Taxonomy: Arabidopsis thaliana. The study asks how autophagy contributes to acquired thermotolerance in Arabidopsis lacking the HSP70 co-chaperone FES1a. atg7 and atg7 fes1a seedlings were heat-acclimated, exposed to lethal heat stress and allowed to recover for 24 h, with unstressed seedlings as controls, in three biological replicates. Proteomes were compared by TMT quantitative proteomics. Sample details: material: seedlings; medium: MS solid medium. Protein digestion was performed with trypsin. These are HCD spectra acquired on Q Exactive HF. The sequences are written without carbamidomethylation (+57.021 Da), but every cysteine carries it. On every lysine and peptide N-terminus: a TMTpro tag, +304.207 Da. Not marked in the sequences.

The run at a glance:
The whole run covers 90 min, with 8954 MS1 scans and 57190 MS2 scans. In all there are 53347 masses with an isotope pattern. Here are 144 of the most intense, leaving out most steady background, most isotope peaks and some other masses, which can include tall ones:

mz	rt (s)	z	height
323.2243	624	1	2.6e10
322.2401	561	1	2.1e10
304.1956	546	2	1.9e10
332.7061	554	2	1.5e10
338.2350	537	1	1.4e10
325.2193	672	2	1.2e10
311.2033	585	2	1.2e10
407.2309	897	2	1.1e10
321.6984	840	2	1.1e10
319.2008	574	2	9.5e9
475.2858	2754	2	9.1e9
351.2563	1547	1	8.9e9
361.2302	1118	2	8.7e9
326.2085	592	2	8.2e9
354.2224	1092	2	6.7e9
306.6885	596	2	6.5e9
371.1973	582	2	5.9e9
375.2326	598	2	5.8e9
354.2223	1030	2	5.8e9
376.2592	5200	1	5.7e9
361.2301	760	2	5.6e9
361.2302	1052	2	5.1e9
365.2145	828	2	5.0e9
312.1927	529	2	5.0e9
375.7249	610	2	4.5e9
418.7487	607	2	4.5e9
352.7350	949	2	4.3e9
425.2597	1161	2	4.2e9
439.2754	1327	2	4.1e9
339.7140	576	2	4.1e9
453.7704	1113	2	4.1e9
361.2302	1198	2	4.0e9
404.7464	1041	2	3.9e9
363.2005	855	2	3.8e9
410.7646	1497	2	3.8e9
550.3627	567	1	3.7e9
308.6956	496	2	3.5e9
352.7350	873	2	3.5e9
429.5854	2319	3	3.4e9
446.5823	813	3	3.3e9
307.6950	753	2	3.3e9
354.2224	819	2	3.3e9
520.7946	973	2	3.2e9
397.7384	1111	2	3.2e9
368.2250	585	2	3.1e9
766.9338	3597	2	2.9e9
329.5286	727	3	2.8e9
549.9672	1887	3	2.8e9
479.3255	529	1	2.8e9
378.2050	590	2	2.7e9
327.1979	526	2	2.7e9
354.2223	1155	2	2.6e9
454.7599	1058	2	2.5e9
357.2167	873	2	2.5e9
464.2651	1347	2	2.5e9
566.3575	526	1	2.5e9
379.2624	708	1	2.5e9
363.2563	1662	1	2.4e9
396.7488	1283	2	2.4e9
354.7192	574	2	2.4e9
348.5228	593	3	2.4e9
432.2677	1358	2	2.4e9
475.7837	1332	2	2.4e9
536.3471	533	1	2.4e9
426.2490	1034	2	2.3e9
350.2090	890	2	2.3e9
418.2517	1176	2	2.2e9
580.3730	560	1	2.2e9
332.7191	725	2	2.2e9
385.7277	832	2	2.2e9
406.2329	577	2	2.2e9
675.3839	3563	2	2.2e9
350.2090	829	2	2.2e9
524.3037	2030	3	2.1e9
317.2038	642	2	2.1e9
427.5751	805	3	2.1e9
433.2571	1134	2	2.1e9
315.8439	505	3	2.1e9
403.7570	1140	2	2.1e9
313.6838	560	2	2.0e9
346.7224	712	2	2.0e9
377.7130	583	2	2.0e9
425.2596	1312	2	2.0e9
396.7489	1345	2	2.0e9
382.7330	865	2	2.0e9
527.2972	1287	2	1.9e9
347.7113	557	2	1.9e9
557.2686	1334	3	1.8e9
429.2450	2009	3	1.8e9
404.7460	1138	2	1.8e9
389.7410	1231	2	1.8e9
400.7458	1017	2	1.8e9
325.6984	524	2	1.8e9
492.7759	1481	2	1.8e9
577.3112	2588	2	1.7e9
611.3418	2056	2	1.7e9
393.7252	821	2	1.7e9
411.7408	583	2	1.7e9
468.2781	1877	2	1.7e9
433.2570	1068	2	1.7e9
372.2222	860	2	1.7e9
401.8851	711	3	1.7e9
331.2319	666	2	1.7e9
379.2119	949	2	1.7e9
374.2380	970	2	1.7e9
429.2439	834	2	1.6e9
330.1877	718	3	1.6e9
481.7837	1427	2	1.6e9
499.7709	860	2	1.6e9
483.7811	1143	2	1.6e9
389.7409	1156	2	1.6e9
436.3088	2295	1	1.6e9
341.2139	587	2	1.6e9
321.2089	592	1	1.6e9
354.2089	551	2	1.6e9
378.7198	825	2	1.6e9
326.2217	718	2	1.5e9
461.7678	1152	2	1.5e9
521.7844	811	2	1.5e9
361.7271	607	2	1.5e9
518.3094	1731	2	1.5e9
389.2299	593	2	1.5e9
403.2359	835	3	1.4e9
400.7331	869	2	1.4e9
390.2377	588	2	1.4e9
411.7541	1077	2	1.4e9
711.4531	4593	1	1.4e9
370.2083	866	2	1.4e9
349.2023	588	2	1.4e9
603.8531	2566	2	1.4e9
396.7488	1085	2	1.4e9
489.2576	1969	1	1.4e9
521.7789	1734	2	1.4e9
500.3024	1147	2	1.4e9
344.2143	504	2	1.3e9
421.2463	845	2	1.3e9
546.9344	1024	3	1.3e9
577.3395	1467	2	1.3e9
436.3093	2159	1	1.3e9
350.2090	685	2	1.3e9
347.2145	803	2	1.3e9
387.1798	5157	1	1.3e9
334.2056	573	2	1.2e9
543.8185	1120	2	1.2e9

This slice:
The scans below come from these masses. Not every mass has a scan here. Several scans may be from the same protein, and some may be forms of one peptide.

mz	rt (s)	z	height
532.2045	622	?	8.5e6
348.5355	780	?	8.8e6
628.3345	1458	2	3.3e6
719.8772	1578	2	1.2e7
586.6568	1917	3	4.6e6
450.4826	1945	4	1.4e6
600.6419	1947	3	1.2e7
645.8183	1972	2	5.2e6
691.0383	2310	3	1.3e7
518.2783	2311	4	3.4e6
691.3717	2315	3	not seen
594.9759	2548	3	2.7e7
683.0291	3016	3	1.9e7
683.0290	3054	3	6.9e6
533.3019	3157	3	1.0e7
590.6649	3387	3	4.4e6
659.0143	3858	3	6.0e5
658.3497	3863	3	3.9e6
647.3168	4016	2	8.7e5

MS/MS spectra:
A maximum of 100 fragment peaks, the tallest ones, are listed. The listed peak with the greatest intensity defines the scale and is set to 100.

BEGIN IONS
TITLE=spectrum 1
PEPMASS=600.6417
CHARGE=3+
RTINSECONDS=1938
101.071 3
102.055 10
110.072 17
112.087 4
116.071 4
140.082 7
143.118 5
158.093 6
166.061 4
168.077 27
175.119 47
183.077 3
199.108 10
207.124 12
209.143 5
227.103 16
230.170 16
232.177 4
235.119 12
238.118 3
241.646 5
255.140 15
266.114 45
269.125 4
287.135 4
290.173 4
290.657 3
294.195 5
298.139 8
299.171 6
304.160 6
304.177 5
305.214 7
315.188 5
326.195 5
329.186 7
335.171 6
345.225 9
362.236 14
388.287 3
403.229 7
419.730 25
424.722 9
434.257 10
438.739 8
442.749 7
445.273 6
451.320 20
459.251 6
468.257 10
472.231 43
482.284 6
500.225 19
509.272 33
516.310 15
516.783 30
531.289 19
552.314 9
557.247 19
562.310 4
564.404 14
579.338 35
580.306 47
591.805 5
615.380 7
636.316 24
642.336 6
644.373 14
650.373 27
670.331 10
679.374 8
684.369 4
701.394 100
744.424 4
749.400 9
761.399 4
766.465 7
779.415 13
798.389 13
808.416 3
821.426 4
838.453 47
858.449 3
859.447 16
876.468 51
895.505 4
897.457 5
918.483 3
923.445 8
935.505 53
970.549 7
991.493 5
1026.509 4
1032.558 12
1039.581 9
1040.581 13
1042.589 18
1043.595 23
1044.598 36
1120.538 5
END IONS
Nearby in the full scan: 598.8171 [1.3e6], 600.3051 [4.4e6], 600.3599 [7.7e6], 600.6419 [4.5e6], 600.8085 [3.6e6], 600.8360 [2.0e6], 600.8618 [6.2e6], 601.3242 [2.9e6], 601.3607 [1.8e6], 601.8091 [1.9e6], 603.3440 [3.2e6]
Suggested sequence: GM(ox)AVEDPEAPHGLR with an M+1 precursor [high]
From: Linoleate 9S-lipoxygenase 1 (LOX1, Q06327)
Ions assigned:
m/z 876.47: y8
m/z 175.12: y1
m/z 580.31: b3
m/z 579.34: y5
m/z 509.27: b2
m/z 650.37: y6
m/z 110.07: H immonium
m/z 859.45: y8-NH3
m/z 516.31: b3-CH4SO
m/z 362.24: b1
m/z 779.42: y7
m/z 102.06: E immonium
m/z 345.23: y3
m/z 552.31: a3
m/z 923.45: b6
m/z 679.37: b4
m/z 438.74: y8++
m/z 298.14: PEA internal
m/z 305.21: cleaved tag
m/z 615.38: b4-CH4SO
m/z 482.28: y4
m/z 445.27: b2-CH4SO
m/z 158.09: y1-NH3
m/z 241.65: y4++
m/z 991.49: y9
m/z 1120.54: y10
m/z 112.09: R-NH3 immonium
m/z 562.31: y5-NH3
m/z 290.17: y5++
m/z 761.40: y7-H2O
m/z 744.42: b5-CH4SO
m/z 808.42: b5

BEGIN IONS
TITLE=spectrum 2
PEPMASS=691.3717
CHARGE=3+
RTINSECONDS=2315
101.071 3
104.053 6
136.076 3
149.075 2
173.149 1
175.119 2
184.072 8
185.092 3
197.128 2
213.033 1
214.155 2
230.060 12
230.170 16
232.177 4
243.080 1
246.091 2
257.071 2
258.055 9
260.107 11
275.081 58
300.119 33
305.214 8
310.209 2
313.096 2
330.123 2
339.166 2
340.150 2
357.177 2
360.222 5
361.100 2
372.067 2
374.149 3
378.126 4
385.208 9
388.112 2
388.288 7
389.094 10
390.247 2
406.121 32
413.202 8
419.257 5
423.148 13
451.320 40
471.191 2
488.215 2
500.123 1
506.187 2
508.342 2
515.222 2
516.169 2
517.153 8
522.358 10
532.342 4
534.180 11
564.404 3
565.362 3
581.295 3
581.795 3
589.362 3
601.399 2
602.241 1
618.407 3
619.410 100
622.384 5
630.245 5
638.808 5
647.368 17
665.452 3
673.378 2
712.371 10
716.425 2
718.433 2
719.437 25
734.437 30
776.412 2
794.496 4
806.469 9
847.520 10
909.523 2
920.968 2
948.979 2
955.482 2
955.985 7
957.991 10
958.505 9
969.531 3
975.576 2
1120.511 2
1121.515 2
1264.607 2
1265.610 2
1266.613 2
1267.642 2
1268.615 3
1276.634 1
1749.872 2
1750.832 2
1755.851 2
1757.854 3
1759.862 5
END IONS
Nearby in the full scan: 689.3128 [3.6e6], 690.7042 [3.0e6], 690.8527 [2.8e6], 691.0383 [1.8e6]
Suggested sequence: NIDERNDDETLK with an M+2 precursor [fairly high]
From: Linoleate 9S-lipoxygenase 1 (LOX1, Q06327)
Ions assigned:
m/z 451.32: y1
m/z 647.37: b3
m/z 712.37: y9++
m/z 305.21: cleaved tag
m/z 638.81: b8++
m/z 419.26: b1
m/z 794.50: y4
m/z 532.34: b2
m/z 564.40: y2
m/z 665.45: y3
m/z 581.80: b7++ isotope
m/z 581.30: b7++
m/z 776.41: b4
m/z 909.52: y5

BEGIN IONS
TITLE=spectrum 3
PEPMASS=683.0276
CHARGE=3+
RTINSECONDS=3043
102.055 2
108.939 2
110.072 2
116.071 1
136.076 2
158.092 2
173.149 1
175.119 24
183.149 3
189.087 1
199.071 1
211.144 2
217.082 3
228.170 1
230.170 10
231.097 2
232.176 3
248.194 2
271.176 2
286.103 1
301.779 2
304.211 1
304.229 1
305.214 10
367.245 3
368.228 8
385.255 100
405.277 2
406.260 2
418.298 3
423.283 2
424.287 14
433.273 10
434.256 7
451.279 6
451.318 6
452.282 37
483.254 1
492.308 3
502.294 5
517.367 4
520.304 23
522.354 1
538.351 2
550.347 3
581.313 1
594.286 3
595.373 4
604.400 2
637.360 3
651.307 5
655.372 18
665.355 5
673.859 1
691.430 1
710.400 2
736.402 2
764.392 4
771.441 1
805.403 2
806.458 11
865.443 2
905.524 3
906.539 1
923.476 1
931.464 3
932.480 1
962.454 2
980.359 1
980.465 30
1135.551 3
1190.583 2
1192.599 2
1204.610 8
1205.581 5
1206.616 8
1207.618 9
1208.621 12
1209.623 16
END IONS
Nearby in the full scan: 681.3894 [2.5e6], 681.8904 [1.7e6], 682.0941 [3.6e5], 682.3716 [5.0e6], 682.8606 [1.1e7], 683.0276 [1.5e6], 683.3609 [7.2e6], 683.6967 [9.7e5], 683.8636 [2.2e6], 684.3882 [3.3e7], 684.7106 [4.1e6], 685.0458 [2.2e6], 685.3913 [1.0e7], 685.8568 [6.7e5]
Suggested sequence: LVSSDVTDSEN(deam)GSK [fairly high]
From: Linoleate 9S-lipoxygenase 1 (LOX1, Q06327)
Ions assigned:
m/z 1209.62: b9 isotope
m/z 1208.62: b9
m/z 806.46: b5
m/z 305.21: cleaved tag
m/z 451.32: y1
m/z 595.37: y3
m/z 517.37: b2
m/z 418.30: b1
m/z 905.52: b6
m/z 710.40: y4
m/z 102.06: E immonium
m/z 538.35: y2
m/z 604.40: b3
m/z 691.43: b4

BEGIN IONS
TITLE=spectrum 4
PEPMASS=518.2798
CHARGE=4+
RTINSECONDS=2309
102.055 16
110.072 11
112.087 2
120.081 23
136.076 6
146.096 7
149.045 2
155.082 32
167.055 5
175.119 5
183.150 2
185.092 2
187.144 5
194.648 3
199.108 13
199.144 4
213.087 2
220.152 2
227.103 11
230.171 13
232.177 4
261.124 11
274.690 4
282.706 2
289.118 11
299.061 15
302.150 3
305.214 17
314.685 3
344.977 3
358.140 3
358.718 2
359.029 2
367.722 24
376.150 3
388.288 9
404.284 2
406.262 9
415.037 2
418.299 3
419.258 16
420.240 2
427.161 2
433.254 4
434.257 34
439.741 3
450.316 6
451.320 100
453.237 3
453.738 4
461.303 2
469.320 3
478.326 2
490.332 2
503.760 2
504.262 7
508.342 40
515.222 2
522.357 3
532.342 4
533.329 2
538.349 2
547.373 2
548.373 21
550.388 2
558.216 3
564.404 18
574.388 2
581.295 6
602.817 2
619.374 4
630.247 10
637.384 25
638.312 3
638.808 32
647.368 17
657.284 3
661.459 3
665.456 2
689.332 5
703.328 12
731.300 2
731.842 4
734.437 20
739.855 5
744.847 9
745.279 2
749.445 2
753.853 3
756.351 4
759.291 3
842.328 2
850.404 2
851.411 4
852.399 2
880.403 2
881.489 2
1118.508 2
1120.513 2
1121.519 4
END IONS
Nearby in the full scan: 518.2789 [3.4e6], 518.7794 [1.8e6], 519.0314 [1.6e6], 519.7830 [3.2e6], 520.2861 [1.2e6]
Suggested sequence: NIDERNDDETLK [high]
From: Linoleate 9S-lipoxygenase 1 (LOX1, Q06327)
Ions assigned:
m/z 451.32: y1
m/z 638.81: b8++
m/z 564.40: y2
m/z 647.37: b3
m/z 305.21: cleaved tag
m/z 102.06: E immonium
m/z 419.26: b1
m/z 703.33: b9++
m/z 744.85: b10-H2O++
m/z 504.26: y6-NH3++
m/z 581.30: b7++
m/z 619.37: a3
m/z 532.34: b2
m/z 753.85: b10++
m/z 515.22: DERN internal
m/z 665.46: y3
m/z 282.71: y2++
m/z 547.37: y2-NH3
m/z 112.09: R-NH3 immonium

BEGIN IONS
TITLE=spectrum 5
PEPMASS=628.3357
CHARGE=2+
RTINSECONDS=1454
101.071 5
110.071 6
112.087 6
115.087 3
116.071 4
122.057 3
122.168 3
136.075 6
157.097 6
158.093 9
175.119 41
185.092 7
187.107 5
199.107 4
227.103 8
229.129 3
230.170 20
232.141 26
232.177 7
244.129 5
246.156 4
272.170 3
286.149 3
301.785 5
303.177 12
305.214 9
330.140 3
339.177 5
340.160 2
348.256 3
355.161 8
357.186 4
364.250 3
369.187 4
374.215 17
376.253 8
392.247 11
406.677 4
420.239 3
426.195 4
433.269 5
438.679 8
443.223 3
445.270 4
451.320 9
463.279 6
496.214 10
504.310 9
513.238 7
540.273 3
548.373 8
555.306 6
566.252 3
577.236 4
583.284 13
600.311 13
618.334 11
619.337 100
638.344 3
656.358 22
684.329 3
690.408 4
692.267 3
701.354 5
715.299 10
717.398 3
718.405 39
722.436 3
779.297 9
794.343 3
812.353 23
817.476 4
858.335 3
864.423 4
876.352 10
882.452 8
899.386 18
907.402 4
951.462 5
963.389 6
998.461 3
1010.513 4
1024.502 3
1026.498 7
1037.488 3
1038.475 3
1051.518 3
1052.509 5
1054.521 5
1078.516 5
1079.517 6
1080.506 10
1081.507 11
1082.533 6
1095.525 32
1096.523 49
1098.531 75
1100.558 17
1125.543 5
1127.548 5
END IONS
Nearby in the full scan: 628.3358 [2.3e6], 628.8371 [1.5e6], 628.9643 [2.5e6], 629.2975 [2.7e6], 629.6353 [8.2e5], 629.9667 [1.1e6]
Suggested sequence: SYTPEQAR [high]
From: Serine/arginine-rich SC35-like splicing factor SCL30A (SCL30A, Q9LHP2)
Ions assigned:
m/z 175.12: y1
m/z 656.36: b3
m/z 374.22: y3
m/z 583.28: y5-NH3
m/z 600.31: y5
m/z 392.25: b1
m/z 305.21: cleaved tag
m/z 158.09: y1-NH3
m/z 355.16: PEQ internal
m/z 882.45: b5
m/z 555.31: b2
m/z 112.09: R-NH3 immonium
m/z 136.08: Y immonium
m/z 101.07: Q immonium
m/z 701.35: y6
m/z 357.19: y3-NH3
m/z 864.42: y7
m/z 1010.51: b6
m/z 246.16: y2
m/z 684.33: y6-NH3
m/z 229.13: y2-NH3
m/z 638.34: b3-H2O
m/z 364.25: a1

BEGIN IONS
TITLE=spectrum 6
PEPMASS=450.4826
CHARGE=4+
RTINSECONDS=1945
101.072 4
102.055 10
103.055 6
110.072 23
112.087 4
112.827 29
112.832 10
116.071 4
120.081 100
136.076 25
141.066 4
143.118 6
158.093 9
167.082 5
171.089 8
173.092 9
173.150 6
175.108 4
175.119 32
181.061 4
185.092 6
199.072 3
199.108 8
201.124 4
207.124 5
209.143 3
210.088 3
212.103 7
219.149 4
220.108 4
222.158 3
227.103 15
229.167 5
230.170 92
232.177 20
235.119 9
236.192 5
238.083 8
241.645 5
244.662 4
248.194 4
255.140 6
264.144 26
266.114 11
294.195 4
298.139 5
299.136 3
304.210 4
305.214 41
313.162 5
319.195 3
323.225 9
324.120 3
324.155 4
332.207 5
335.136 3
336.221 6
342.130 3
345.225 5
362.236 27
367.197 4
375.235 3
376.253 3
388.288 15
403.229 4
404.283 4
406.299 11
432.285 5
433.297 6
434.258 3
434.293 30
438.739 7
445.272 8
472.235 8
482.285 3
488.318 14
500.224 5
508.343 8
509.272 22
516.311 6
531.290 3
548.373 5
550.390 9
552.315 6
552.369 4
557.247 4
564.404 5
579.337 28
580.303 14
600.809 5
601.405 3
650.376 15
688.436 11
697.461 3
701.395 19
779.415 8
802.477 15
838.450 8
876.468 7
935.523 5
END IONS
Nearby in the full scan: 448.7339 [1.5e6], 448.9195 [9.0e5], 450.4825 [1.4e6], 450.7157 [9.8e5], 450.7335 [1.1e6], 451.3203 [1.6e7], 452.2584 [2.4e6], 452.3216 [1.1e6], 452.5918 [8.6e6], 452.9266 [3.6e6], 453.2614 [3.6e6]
Suggested sequence: GM(ox)AVEDPEAPHGLR [high]
From: Linoleate 9S-lipoxygenase 1 (LOX1, Q06327)
Ions assigned:
m/z 305.21: cleaved tag
m/z 175.12: y1
m/z 579.34: y5
m/z 362.24: b1
m/z 110.07: H immonium
m/z 509.27: b2
m/z 650.38: y6
m/z 580.30: b3
m/z 102.06: E immonium
m/z 158.09: y1-NH3
m/z 779.42: y7
m/z 445.27: b2-CH4SO
m/z 876.47: y8
m/z 438.74: y8++
m/z 516.31: b3-CH4SO
m/z 552.32: a3
m/z 345.23: y3
m/z 298.14: PEA internal
m/z 241.65: y4++
m/z 112.09: R-NH3 immonium
m/z 482.29: y4
m/z 324.12: EDP-H2O internal
m/z 342.13: EDP internal

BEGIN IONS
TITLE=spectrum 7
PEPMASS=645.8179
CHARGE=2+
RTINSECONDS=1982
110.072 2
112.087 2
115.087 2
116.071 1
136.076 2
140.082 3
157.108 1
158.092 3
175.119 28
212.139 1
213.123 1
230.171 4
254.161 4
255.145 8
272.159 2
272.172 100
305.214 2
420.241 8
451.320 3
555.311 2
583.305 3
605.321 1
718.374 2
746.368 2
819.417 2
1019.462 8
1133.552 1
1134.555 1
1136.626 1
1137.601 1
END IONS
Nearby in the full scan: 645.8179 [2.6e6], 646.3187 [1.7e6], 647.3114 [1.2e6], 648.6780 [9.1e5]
Suggested sequence: DYYTGDPR [high]
From: Serine/arginine-rich SC35-like splicing factor SCL30A (SCL30A, Q9LHP2) (or a close relative)
Ions assigned:
m/z 272.17: y2
m/z 175.12: y1
m/z 255.15: y2-NH3
m/z 420.24: b1
m/z 1019.46: b6
m/z 254.16: y2-H2O
m/z 158.09: y1-NH3
m/z 583.31: b2
m/z 112.09: R-NH3 immonium
m/z 746.37: b3
m/z 305.21: cleaved tag
m/z 136.08: Y immonium
m/z 718.37: a3
m/z 555.31: a2
m/z 157.11: y1-H2O

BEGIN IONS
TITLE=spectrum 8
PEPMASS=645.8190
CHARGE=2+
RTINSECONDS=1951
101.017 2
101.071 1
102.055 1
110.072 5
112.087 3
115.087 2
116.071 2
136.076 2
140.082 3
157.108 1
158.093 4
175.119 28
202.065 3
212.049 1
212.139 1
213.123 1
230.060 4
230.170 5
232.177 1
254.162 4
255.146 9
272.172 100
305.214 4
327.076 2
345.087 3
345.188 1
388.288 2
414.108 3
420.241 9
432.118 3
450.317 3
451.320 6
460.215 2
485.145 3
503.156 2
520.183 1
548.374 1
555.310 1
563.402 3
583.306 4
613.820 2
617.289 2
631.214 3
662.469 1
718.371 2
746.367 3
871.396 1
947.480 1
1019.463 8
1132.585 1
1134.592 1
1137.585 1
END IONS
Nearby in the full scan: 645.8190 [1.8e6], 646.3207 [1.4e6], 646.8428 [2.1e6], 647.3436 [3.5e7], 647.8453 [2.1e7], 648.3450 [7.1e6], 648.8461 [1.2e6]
Same precursor as scan 7. Shared peaks include scan 7's b1, b2, b3, b6, y1 and y2.
Suggested sequence: DYYTGDPR [fairly high]
From: Serine/arginine-rich SC35-like splicing factor SCL30A (SCL30A, Q9LHP2) (or a close relative)
Ions assigned:
m/z 272.17: y2
m/z 175.12: y1
m/z 255.15: y2-NH3
m/z 420.24: b1
m/z 1019.46: b6
m/z 583.31: b2
m/z 158.09: y1-NH3
m/z 254.16: y2-H2O
m/z 305.21: cleaved tag
m/z 112.09: R-NH3 immonium
m/z 746.37: b3
m/z 718.37: a3
m/z 136.08: Y immonium
m/z 555.31: a2
m/z 157.11: y1-H2O
m/z 871.40: y7

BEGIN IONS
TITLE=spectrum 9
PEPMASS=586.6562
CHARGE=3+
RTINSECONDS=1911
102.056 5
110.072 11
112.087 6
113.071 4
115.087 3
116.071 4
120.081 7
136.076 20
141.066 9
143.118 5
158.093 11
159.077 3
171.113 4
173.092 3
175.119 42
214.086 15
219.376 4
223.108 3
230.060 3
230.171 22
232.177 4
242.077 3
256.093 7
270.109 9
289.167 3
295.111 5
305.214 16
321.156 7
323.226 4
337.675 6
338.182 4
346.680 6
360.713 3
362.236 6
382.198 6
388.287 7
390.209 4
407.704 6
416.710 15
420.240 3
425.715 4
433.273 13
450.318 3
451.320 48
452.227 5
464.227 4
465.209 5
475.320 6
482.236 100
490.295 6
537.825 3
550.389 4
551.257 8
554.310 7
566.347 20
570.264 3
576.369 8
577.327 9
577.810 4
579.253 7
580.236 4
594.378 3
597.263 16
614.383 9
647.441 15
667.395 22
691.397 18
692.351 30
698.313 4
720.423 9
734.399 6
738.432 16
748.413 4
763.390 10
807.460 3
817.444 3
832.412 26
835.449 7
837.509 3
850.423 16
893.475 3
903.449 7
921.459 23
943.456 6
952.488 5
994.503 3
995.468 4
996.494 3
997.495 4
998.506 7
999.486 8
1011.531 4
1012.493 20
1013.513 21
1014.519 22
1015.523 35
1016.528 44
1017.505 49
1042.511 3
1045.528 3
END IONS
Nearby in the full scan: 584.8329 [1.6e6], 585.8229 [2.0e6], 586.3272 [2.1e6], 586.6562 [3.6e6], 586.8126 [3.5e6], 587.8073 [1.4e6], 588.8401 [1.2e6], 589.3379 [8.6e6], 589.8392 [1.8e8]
Suggested sequence: QGSDASAVATDK [high]
From: NAD(P)H-quinone oxidoreductase subunit S, chloroplastic (ndhS, Q9T0A4)
Ions assigned:
m/z 451.32: y1
m/z 692.35: b4
m/z 832.41: b6-H2O
m/z 921.46: b7
m/z 667.40: y3
m/z 566.35: y2
m/z 305.21: cleaved tag
m/z 738.43: y4
m/z 850.42: b6
m/z 433.27: b1
m/z 763.39: b5
m/z 577.33: b3
m/z 720.42: y4-H2O
m/z 903.45: b7-H2O
m/z 490.30: b2
m/z 360.71: y4-H2O++

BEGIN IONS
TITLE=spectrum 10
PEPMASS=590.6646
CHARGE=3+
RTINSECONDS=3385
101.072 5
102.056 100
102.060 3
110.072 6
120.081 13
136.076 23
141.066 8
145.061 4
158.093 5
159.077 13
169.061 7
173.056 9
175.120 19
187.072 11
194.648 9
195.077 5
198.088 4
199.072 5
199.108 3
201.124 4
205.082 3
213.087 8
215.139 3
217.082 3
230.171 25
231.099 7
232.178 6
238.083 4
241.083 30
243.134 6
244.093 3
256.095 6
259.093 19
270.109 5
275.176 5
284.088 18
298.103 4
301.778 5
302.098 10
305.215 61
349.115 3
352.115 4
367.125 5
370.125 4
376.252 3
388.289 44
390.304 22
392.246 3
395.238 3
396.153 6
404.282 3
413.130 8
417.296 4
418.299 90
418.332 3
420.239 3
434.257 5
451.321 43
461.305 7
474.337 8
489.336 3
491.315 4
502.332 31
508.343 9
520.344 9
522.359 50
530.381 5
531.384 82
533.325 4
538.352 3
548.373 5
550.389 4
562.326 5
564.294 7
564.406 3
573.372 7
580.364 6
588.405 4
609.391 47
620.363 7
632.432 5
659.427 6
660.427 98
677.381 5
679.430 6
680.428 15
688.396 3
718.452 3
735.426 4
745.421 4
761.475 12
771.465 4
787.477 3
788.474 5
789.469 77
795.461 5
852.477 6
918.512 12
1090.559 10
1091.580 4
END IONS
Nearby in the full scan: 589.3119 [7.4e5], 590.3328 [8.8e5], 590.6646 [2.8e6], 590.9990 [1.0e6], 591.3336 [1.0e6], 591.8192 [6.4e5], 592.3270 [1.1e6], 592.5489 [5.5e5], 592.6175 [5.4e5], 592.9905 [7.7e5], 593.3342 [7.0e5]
Suggested sequence: ILEEEGDASKA [high]
From: Protein preY, mitochondrial (At4g35905, A0A178US22)
Ions assigned:
m/z 102.06: E immonium
m/z 660.43: b3
m/z 418.30: b1
m/z 531.38: b2
m/z 789.47: b4
m/z 305.22: cleaved tag
m/z 522.36: y2
m/z 609.39: y3
m/z 390.30: a1
m/z 284.09: EGD-H2O internal
m/z 680.43: y4
m/z 918.51: b5
m/z 761.48: a4
m/z 302.10: EGD internal
m/z 1090.56: b7
m/z 852.48: y6
m/z 632.43: a3
m/z 795.46: y5
m/z 771.47: b4-H2O
m/z 244.09: GDA internal

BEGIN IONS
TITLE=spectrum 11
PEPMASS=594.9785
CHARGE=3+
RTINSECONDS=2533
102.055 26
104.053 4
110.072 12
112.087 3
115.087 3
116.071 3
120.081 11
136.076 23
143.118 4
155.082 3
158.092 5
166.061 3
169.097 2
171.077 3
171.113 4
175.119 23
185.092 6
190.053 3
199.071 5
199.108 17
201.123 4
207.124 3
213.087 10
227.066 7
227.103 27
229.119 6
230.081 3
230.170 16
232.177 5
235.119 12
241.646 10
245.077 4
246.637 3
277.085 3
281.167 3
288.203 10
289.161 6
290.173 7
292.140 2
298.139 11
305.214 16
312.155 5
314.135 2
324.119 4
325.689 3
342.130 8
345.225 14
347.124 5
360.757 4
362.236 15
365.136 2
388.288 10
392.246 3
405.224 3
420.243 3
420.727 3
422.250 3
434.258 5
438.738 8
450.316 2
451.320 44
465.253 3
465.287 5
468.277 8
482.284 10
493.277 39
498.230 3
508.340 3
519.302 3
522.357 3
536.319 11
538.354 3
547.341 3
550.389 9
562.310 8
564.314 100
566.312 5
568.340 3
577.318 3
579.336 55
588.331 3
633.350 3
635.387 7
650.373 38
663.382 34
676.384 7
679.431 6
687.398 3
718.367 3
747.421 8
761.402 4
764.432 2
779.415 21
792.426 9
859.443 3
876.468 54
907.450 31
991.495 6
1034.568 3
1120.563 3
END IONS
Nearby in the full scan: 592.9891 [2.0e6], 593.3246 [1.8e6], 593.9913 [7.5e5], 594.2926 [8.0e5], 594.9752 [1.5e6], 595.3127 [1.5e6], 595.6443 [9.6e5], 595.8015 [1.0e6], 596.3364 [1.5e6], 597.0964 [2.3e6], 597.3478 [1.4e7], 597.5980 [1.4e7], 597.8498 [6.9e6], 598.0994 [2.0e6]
Relative to scan 6, the neutral mass is about 15.99 Da lighter. Recurring here: that scan's y3, y4, y4++, y5, y6, y7, y8 and y8++. Moved by the same mass: that scan's b2 to 493.28, b3 to 564.31.
Suggested sequence: GMAVEDPEAPHGLR [high]
From: Linoleate 9S-lipoxygenase 1 (LOX1, Q06327)
Ions assigned:
m/z 564.31: b3
m/z 579.34: y5
m/z 876.47: y8
m/z 493.28: b2
m/z 650.37: y6
m/z 663.38: b4
m/z 907.45: b6
m/z 227.10: PE internal
m/z 102.06: E immonium
m/z 175.12: y1
m/z 779.42: y7
m/z 199.11: PE-CO internal
m/z 305.21: cleaved tag
m/z 362.24: b1
m/z 345.23: y3
m/z 110.07: H immonium
m/z 235.12: PH internal
m/z 536.32: a3
m/z 298.14: PEA internal
m/z 288.20: y2
m/z 241.65: y4++
m/z 482.28: y4
m/z 213.09: DP internal
m/z 792.43: b5
m/z 438.74: y8++
m/z 562.31: y5-NH3
m/z 342.13: EDP internal
m/z 290.17: y5++
m/z 635.39: a4
m/z 227.07: ED-H2O internal
m/z 229.12: VE internal
m/z 185.09: DP-CO internal
m/z 991.50: y9
m/z 158.09: y1-NH3
m/z 761.40: y7-H2O
m/z 245.08: ED internal
m/z 104.05: M immonium
m/z 201.12: VE-CO internal
m/z 143.12: AV-CO internal
m/z 324.12: EDP-H2O internal
m/z 171.11: AV internal
m/z 112.09: R-NH3 immonium
m/z 207.12: PH-CO internal
m/z 859.44: y8-NH3
m/z 465.25: y4-NH3
m/z 325.69: y6++
m/z 633.35: y6-NH3
m/z 405.22: PHGL internal
m/z 764.43: a5
m/z 292.14: PHG internal
m/z 169.10: AP internal

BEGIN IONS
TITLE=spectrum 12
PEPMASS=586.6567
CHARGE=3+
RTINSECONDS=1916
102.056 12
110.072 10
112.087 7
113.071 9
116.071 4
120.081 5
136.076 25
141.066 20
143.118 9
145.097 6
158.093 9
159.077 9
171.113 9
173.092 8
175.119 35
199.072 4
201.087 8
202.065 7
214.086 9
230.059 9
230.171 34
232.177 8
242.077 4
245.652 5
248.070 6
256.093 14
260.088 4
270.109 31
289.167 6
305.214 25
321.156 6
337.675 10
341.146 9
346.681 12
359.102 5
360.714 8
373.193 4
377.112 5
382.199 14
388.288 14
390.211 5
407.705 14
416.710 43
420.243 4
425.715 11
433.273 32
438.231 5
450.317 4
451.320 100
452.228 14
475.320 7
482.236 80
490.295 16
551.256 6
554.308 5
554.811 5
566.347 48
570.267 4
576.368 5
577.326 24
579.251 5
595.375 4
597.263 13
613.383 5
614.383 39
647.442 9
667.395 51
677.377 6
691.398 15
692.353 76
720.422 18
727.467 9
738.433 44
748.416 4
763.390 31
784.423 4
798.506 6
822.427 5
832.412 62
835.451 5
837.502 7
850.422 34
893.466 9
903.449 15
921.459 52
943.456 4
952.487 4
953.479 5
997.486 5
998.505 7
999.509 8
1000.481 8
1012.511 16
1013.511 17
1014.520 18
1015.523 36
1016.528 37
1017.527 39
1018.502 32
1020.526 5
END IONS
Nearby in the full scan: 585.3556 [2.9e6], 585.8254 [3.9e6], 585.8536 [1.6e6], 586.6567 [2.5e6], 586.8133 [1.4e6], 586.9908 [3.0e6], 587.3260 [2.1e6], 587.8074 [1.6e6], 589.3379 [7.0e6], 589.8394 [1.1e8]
The same precursor as scan 9 and at about the same time. Recurring here: that scan's b4, b5, b6, b7, y1, y2, y3 and y4.
Suggested sequence: QGSDASAVATDK [high]
From: NAD(P)H-quinone oxidoreductase subunit S, chloroplastic (ndhS, Q9T0A4)
Ions assigned:
m/z 451.32: y1
m/z 692.35: b4
m/z 832.41: b6-H2O
m/z 921.46: b7
m/z 667.40: y3
m/z 566.35: y2
m/z 738.43: y4
m/z 850.42: b6
m/z 433.27: b1
m/z 763.39: b5
m/z 305.21: cleaved tag
m/z 577.33: b3
m/z 720.42: y4-H2O
m/z 490.30: b2
m/z 903.45: b7-H2O
m/z 893.47: a7
m/z 360.71: y4-H2O++
m/z 837.50: y5
m/z 1020.53: b8
m/z 822.43: a6
m/z 242.08: GSD-H2O internal
m/z 260.09: GSD internal

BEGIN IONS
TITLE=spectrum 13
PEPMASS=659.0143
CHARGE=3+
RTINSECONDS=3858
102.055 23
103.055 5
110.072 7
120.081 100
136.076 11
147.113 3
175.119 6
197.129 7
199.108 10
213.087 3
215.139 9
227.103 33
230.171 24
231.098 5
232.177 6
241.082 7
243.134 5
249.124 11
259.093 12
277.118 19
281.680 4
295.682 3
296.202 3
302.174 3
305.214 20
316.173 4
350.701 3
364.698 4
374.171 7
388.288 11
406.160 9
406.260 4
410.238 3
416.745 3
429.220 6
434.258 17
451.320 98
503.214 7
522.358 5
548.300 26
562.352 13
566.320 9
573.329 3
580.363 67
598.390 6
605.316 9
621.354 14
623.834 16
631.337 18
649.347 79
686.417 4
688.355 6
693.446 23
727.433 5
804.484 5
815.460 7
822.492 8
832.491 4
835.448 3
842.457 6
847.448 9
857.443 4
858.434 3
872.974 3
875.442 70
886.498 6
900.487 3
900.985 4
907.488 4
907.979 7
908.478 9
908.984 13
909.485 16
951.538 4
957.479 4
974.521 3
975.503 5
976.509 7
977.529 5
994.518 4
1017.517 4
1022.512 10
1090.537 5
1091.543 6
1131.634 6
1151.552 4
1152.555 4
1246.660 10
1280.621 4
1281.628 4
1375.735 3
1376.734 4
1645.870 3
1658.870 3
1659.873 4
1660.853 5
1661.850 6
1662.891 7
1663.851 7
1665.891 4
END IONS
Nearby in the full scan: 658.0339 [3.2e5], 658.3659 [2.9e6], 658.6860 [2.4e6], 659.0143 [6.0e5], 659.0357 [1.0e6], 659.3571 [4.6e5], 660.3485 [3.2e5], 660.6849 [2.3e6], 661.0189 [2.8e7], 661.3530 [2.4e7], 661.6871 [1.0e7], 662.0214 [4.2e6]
Suggested sequence: ENTPEFEELEK with an M+2 precursor [fairly high]
From: Linoleate 9S-lipoxygenase 1 (LOX1, Q06327)
Ions assigned:
m/z 120.08: F immonium
m/z 451.32: y1
m/z 649.35: b3
m/z 875.44: b5
m/z 580.36: y2
m/z 227.10: PE internal
m/z 548.30: b2
m/z 102.06: E immonium
m/z 693.45: y3
m/z 305.21: cleaved tag
m/z 277.12: EF internal
m/z 631.34: b3-H2O
m/z 434.26: b1
m/z 621.35: a3
m/z 562.35: y2-H2O
m/z 259.09: EE internal
m/z 249.12: EF-CO internal
m/z 199.11: TP internal
m/z 1022.51: b6
m/z 406.16: EFE internal
m/z 215.14: EL-CO internal
m/z 847.45: a5
m/z 605.32: y7-H2O++
m/z 822.49: y4
m/z 374.17: PEF internal
m/z 503.21: PEFE internal
m/z 241.08: EE-H2O internal
m/z 804.48: y4-H2O
m/z 231.10: EE-CO internal
m/z 243.13: EL internal
m/z 1152.56: b7 isotope
m/z 994.52: a6
m/z 1151.55: b7
m/z 951.54: y5
m/z 281.68: y2-H2O++
m/z 406.26: a1

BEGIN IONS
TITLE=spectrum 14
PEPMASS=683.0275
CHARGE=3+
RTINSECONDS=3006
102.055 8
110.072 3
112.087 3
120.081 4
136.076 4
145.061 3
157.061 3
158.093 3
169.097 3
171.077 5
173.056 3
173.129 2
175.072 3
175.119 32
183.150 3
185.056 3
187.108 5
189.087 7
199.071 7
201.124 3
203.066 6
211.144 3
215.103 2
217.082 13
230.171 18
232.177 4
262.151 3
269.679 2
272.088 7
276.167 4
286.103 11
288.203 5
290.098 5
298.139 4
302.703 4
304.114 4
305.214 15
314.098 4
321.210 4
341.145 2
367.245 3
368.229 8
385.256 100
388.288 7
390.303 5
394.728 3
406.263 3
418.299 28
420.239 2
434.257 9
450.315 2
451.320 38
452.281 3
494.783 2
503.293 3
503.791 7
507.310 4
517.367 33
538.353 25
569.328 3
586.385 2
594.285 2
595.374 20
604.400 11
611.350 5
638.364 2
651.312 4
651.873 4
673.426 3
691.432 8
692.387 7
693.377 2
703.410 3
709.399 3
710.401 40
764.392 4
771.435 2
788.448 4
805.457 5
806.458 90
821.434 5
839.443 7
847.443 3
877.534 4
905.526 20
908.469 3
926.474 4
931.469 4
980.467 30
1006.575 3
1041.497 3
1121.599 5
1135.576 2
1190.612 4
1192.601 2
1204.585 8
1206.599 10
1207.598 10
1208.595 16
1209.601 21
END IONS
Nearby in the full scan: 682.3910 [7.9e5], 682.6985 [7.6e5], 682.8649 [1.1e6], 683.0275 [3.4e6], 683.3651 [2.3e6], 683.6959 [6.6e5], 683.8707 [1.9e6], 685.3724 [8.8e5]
Same precursor as scan 3. The peaks in common include scan 3's b3, b4, b5, b6, y1, y2, y3 and y4.
Suggested sequence: LVSSDVTDSEN(deam)GSK [high]
From: Linoleate 9S-lipoxygenase 1 (LOX1, Q06327)
Ions assigned:
m/z 806.46: b5
m/z 710.40: y4
m/z 451.32: y1
m/z 517.37: b2
m/z 418.30: b1
m/z 538.35: y2
m/z 905.53: b6
m/z 595.37: y3
m/z 305.21: cleaved tag
m/z 217.08: TD internal
m/z 604.40: b3
m/z 286.10: TDS-H2O internal
m/z 102.06: E immonium
m/z 691.43: b4
m/z 272.09: SSD-H2O internal
m/z 189.09: TD-CO internal
m/z 199.07: TD-H2O internal
m/z 692.39: y4-H2O
m/z 839.44: y5
m/z 203.07: SD internal
m/z 1121.60: b8
m/z 187.11: VS internal
m/z 821.43: y5-H2O
m/z 390.30: a1
m/z 290.10: SSD internal
m/z 926.47: y6
m/z 304.11: TDS internal
m/z 1190.61: b9-H2O
m/z 877.53: a6
m/z 788.45: b5-H2O
m/z 201.12: VT internal
m/z 145.06: GS internal
m/z 185.06: SD-H2O internal
m/z 1006.58: b7
m/z 673.43: b4-H2O
m/z 908.47: y6-H2O
m/z 175.07: SS internal
m/z 169.10: VS-H2O internal
m/z 173.06: N(deam)G internal
m/z 157.06: SS-H2O internal
m/z 1041.50: y7
m/z 693.38: y4-NH3
m/z 586.39: b3-H2O
m/z 269.68: y2++
m/z 215.10: DV internal
m/z 173.13: VT-CO internal

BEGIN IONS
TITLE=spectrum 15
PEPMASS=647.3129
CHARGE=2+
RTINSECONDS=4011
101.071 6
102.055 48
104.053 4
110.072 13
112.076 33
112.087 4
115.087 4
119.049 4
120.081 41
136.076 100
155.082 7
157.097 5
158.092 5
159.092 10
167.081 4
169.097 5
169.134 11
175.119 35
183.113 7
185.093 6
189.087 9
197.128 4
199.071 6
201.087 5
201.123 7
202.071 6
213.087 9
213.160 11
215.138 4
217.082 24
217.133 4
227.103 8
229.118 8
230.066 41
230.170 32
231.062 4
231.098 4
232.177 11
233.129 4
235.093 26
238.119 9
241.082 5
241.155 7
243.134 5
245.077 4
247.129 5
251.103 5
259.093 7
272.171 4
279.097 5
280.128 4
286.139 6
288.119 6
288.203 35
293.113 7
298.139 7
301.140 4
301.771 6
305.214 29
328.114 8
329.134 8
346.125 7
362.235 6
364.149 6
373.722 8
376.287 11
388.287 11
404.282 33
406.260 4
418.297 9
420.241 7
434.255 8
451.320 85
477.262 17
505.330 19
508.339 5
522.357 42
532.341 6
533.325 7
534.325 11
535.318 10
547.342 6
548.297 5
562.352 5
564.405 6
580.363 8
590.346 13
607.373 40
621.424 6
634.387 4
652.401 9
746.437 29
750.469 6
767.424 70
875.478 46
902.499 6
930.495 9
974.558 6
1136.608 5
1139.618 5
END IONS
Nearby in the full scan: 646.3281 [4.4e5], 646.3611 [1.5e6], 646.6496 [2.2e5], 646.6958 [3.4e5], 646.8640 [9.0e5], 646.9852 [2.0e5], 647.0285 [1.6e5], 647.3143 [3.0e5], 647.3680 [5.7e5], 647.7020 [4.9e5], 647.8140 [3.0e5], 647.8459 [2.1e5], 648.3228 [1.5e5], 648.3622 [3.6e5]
Suggested sequence: VTFDYETD [high]
From: Linoleate 9S-lipoxygenase 1 (LOX1, Q06327)
Ions assigned:
m/z 136.08: Y immonium
m/z 767.42: b4
m/z 102.06: E immonium
m/z 120.08: F immonium
m/z 404.28: b1
m/z 305.21: cleaved tag
m/z 235.09: y2
m/z 217.08: y2-H2O
m/z 505.33: b2
m/z 376.29: a1
m/z 652.40: b3
m/z 930.50: b5
m/z 346.13: y3-H2O
m/z 902.50: a5
m/z 364.15: TFD internal
m/z 634.39: b3-H2O

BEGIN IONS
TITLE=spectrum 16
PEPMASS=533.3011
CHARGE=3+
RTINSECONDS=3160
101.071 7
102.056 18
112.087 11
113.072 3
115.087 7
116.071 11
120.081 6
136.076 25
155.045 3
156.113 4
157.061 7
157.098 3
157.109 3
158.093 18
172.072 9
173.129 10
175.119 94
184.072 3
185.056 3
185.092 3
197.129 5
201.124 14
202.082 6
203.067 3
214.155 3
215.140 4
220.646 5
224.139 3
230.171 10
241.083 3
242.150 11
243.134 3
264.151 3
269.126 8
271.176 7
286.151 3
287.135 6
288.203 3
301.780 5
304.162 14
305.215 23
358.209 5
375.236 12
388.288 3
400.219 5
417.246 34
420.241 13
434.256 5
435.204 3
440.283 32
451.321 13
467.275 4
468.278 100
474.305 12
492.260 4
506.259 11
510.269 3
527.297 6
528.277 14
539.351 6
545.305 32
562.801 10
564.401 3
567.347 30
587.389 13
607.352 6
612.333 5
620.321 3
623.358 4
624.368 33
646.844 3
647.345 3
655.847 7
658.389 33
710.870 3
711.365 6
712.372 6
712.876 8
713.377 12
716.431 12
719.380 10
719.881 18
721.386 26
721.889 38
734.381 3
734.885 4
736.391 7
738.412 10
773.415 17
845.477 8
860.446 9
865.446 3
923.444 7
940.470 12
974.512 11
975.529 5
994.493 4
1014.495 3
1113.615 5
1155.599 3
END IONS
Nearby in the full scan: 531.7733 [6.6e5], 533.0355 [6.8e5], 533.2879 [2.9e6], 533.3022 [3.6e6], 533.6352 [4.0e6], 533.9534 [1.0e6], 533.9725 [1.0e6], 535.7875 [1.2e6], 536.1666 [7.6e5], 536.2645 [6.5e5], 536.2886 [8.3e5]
Suggested sequence: YREEELVSLR [high]
From: Linoleate 9S-lipoxygenase 1 (LOX1, Q06327)
Ions assigned:
m/z 468.28: b1
m/z 175.12: y1
m/z 440.28: a1
m/z 136.08: Y immonium
m/z 305.22: cleaved tag
m/z 158.09: y1-NH3
m/z 102.06: E immonium
m/z 201.12: SL internal
m/z 587.39: y5
m/z 716.43: y6
m/z 375.24: y3
m/z 474.31: y4
m/z 112.09: R-NH3 immonium
m/z 506.26: b5++
m/z 974.51: y8
m/z 173.13: SL-CO internal
m/z 562.80: b6++
m/z 845.48: y7
m/z 271.18: y2-NH3
m/z 736.39: b3-NH3
m/z 655.85: b8++
m/z 527.30: precursor-H2O+++
m/z 607.35: b2-NH3
m/z 358.21: y3-NH3
m/z 612.33: b7++
m/z 994.49: b5-NH3
m/z 215.14: EL-CO internal
m/z 647.35: b8-NH3++
m/z 865.45: b4-NH3
m/z 243.13: EL internal
m/z 288.20: y2
m/z 646.84: b8-H2O++
m/z 286.15: RE internal
m/z 157.11: y1-H2O

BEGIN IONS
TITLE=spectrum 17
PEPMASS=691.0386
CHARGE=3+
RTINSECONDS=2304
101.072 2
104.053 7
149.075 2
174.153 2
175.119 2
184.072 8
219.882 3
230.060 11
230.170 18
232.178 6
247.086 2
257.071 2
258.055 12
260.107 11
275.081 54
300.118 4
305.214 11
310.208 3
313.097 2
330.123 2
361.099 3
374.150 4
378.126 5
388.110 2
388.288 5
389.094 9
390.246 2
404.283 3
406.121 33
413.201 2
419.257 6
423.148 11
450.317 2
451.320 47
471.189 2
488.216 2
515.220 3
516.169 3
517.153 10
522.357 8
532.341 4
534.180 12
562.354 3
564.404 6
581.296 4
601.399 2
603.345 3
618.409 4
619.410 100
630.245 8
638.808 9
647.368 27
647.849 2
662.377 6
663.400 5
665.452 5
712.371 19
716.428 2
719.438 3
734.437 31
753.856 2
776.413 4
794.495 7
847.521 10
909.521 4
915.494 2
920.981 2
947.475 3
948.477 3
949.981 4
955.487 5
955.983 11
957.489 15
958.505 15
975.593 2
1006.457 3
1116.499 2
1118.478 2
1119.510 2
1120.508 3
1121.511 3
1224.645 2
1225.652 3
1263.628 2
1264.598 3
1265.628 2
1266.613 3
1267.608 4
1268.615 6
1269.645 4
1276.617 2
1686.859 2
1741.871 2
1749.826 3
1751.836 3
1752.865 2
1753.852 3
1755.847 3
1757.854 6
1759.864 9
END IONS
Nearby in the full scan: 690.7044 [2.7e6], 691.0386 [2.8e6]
Suggested sequence: NIDERNDDETLK with an M+1 precursor [high]
From: Linoleate 9S-lipoxygenase 1 (LOX1, Q06327)
Ions assigned:
m/z 451.32: y1
m/z 647.37: b3
m/z 712.37: y9++
m/z 305.21: cleaved tag
m/z 638.81: b8++
m/z 794.50: y4
m/z 564.40: y2
m/z 419.26: b1
m/z 665.45: y3
m/z 581.30: b7++
m/z 532.34: b2
m/z 776.41: b4
m/z 909.52: y5
m/z 515.22: DERN internal
m/z 1276.62: b8
m/z 753.86: b10++
m/z 647.85: y8++
m/z 915.49: b5-NH3

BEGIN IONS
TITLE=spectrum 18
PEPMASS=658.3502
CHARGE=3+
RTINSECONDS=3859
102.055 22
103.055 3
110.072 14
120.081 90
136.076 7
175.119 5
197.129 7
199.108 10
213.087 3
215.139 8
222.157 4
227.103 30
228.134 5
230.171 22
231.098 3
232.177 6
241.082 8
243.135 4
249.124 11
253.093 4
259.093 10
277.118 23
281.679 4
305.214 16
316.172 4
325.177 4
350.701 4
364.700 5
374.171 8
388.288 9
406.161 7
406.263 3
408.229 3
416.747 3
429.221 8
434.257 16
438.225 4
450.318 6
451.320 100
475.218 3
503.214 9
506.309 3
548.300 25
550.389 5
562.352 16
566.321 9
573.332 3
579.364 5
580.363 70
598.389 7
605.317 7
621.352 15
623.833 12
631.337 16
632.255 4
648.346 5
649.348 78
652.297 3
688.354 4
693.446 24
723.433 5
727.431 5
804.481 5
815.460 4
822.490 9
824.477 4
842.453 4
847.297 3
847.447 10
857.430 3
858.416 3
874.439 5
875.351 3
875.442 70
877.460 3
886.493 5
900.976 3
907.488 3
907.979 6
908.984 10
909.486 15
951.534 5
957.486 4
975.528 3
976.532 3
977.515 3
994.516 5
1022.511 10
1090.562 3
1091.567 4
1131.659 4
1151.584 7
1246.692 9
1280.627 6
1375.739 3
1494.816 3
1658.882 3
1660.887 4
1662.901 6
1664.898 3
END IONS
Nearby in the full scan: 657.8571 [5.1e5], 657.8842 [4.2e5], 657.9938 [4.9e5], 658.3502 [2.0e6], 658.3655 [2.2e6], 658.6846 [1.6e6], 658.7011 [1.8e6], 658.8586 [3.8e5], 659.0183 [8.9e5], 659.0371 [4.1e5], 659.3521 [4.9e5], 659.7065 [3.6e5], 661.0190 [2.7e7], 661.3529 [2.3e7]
Suggested sequence: ENTPEFEELEK [high]
From: Linoleate 9S-lipoxygenase 1 (LOX1, Q06327)
Ions assigned:
m/z 451.32: y1
m/z 120.08: F immonium
m/z 649.35: b3
m/z 580.36: y2
m/z 875.44: b5
m/z 227.10: PE internal
m/z 548.30: b2
m/z 693.45: y3
m/z 277.12: EF internal
m/z 102.06: E immonium
m/z 305.21: cleaved tag
m/z 434.26: b1
m/z 562.35: y2-H2O
m/z 631.34: b3-H2O
m/z 621.35: a3
m/z 249.12: EF-CO internal
m/z 199.11: TP internal
m/z 1022.51: b6
m/z 847.45: a5
m/z 259.09: EE internal
m/z 822.49: y4
m/z 503.21: PEFE internal
m/z 374.17: PEF internal
m/z 241.08: EE-H2O internal
m/z 215.14: EL-CO internal
m/z 406.16: EFE internal
m/z 605.32: y7-H2O++
m/z 804.48: y4-H2O
m/z 994.52: a6
m/z 951.53: y5
m/z 281.68: y2-H2O++
m/z 243.14: EL internal
m/z 632.26: PEFEE internal
m/z 231.10: EE-CO internal
m/z 858.42: b5-NH3
m/z 406.26: a1
m/z 857.43: b5-H2O
m/z 475.22: TPEF internal

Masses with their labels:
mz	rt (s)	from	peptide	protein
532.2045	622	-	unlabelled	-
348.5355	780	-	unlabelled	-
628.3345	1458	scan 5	SYTPEQAR	SCL30A
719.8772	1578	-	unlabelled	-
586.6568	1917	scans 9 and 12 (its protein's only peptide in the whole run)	QGSDASAVATDK	ndhS (rests on one peptide)
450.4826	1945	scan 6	GM(ox)AVEDPEAPHGLR	LOX1
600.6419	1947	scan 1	GM(ox)AVEDPEAPHGLR with an M+1 precursor	LOX1
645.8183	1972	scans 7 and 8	DYYTGDPR	SCL30A (or a close relative)
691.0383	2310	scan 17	NIDERNDDETLK with an M+1 precursor	LOX1
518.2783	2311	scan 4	NIDERNDDETLK	LOX1
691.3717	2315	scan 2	NIDERNDDETLK with an M+2 precursor	LOX1
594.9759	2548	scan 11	GMAVEDPEAPHGLR	LOX1
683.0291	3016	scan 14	LVSSDVTDSEN(deam)GSK	LOX1
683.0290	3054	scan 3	LVSSDVTDSEN(deam)GSK	LOX1
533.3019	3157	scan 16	YREEELVSLR	LOX1
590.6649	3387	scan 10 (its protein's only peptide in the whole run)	ILEEEGDASKA	Protein preY, mitochondrial (A0A178US22) (rests on one peptide)
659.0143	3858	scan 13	ENTPEFEELEK with an M+2 precursor	LOX1
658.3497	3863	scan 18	ENTPEFEELEK	LOX1
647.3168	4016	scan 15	VTFDYETD	LOX1

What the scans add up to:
- Scans 1, 2, 3, 4, 6, 11, 13, 14, 15, 16, 17 and 18: 6 peptides of Linoleate 9S-lipoxygenase 1 (LOX1, Q06327). These scans cover residues 58-71, 99-106, 177-186, 610-623, 739-749 and 816-827 of its 859 residues.
- Scans 5, 7 and 8: 2 peptides of Serine/arginine-rich SC35-like splicing factor SCL30A (SCL30A, Q9LHP2). These scans cover residues 71-78 and 227-234 of its 262 residues. 1 of the peptides could also come from a close relative.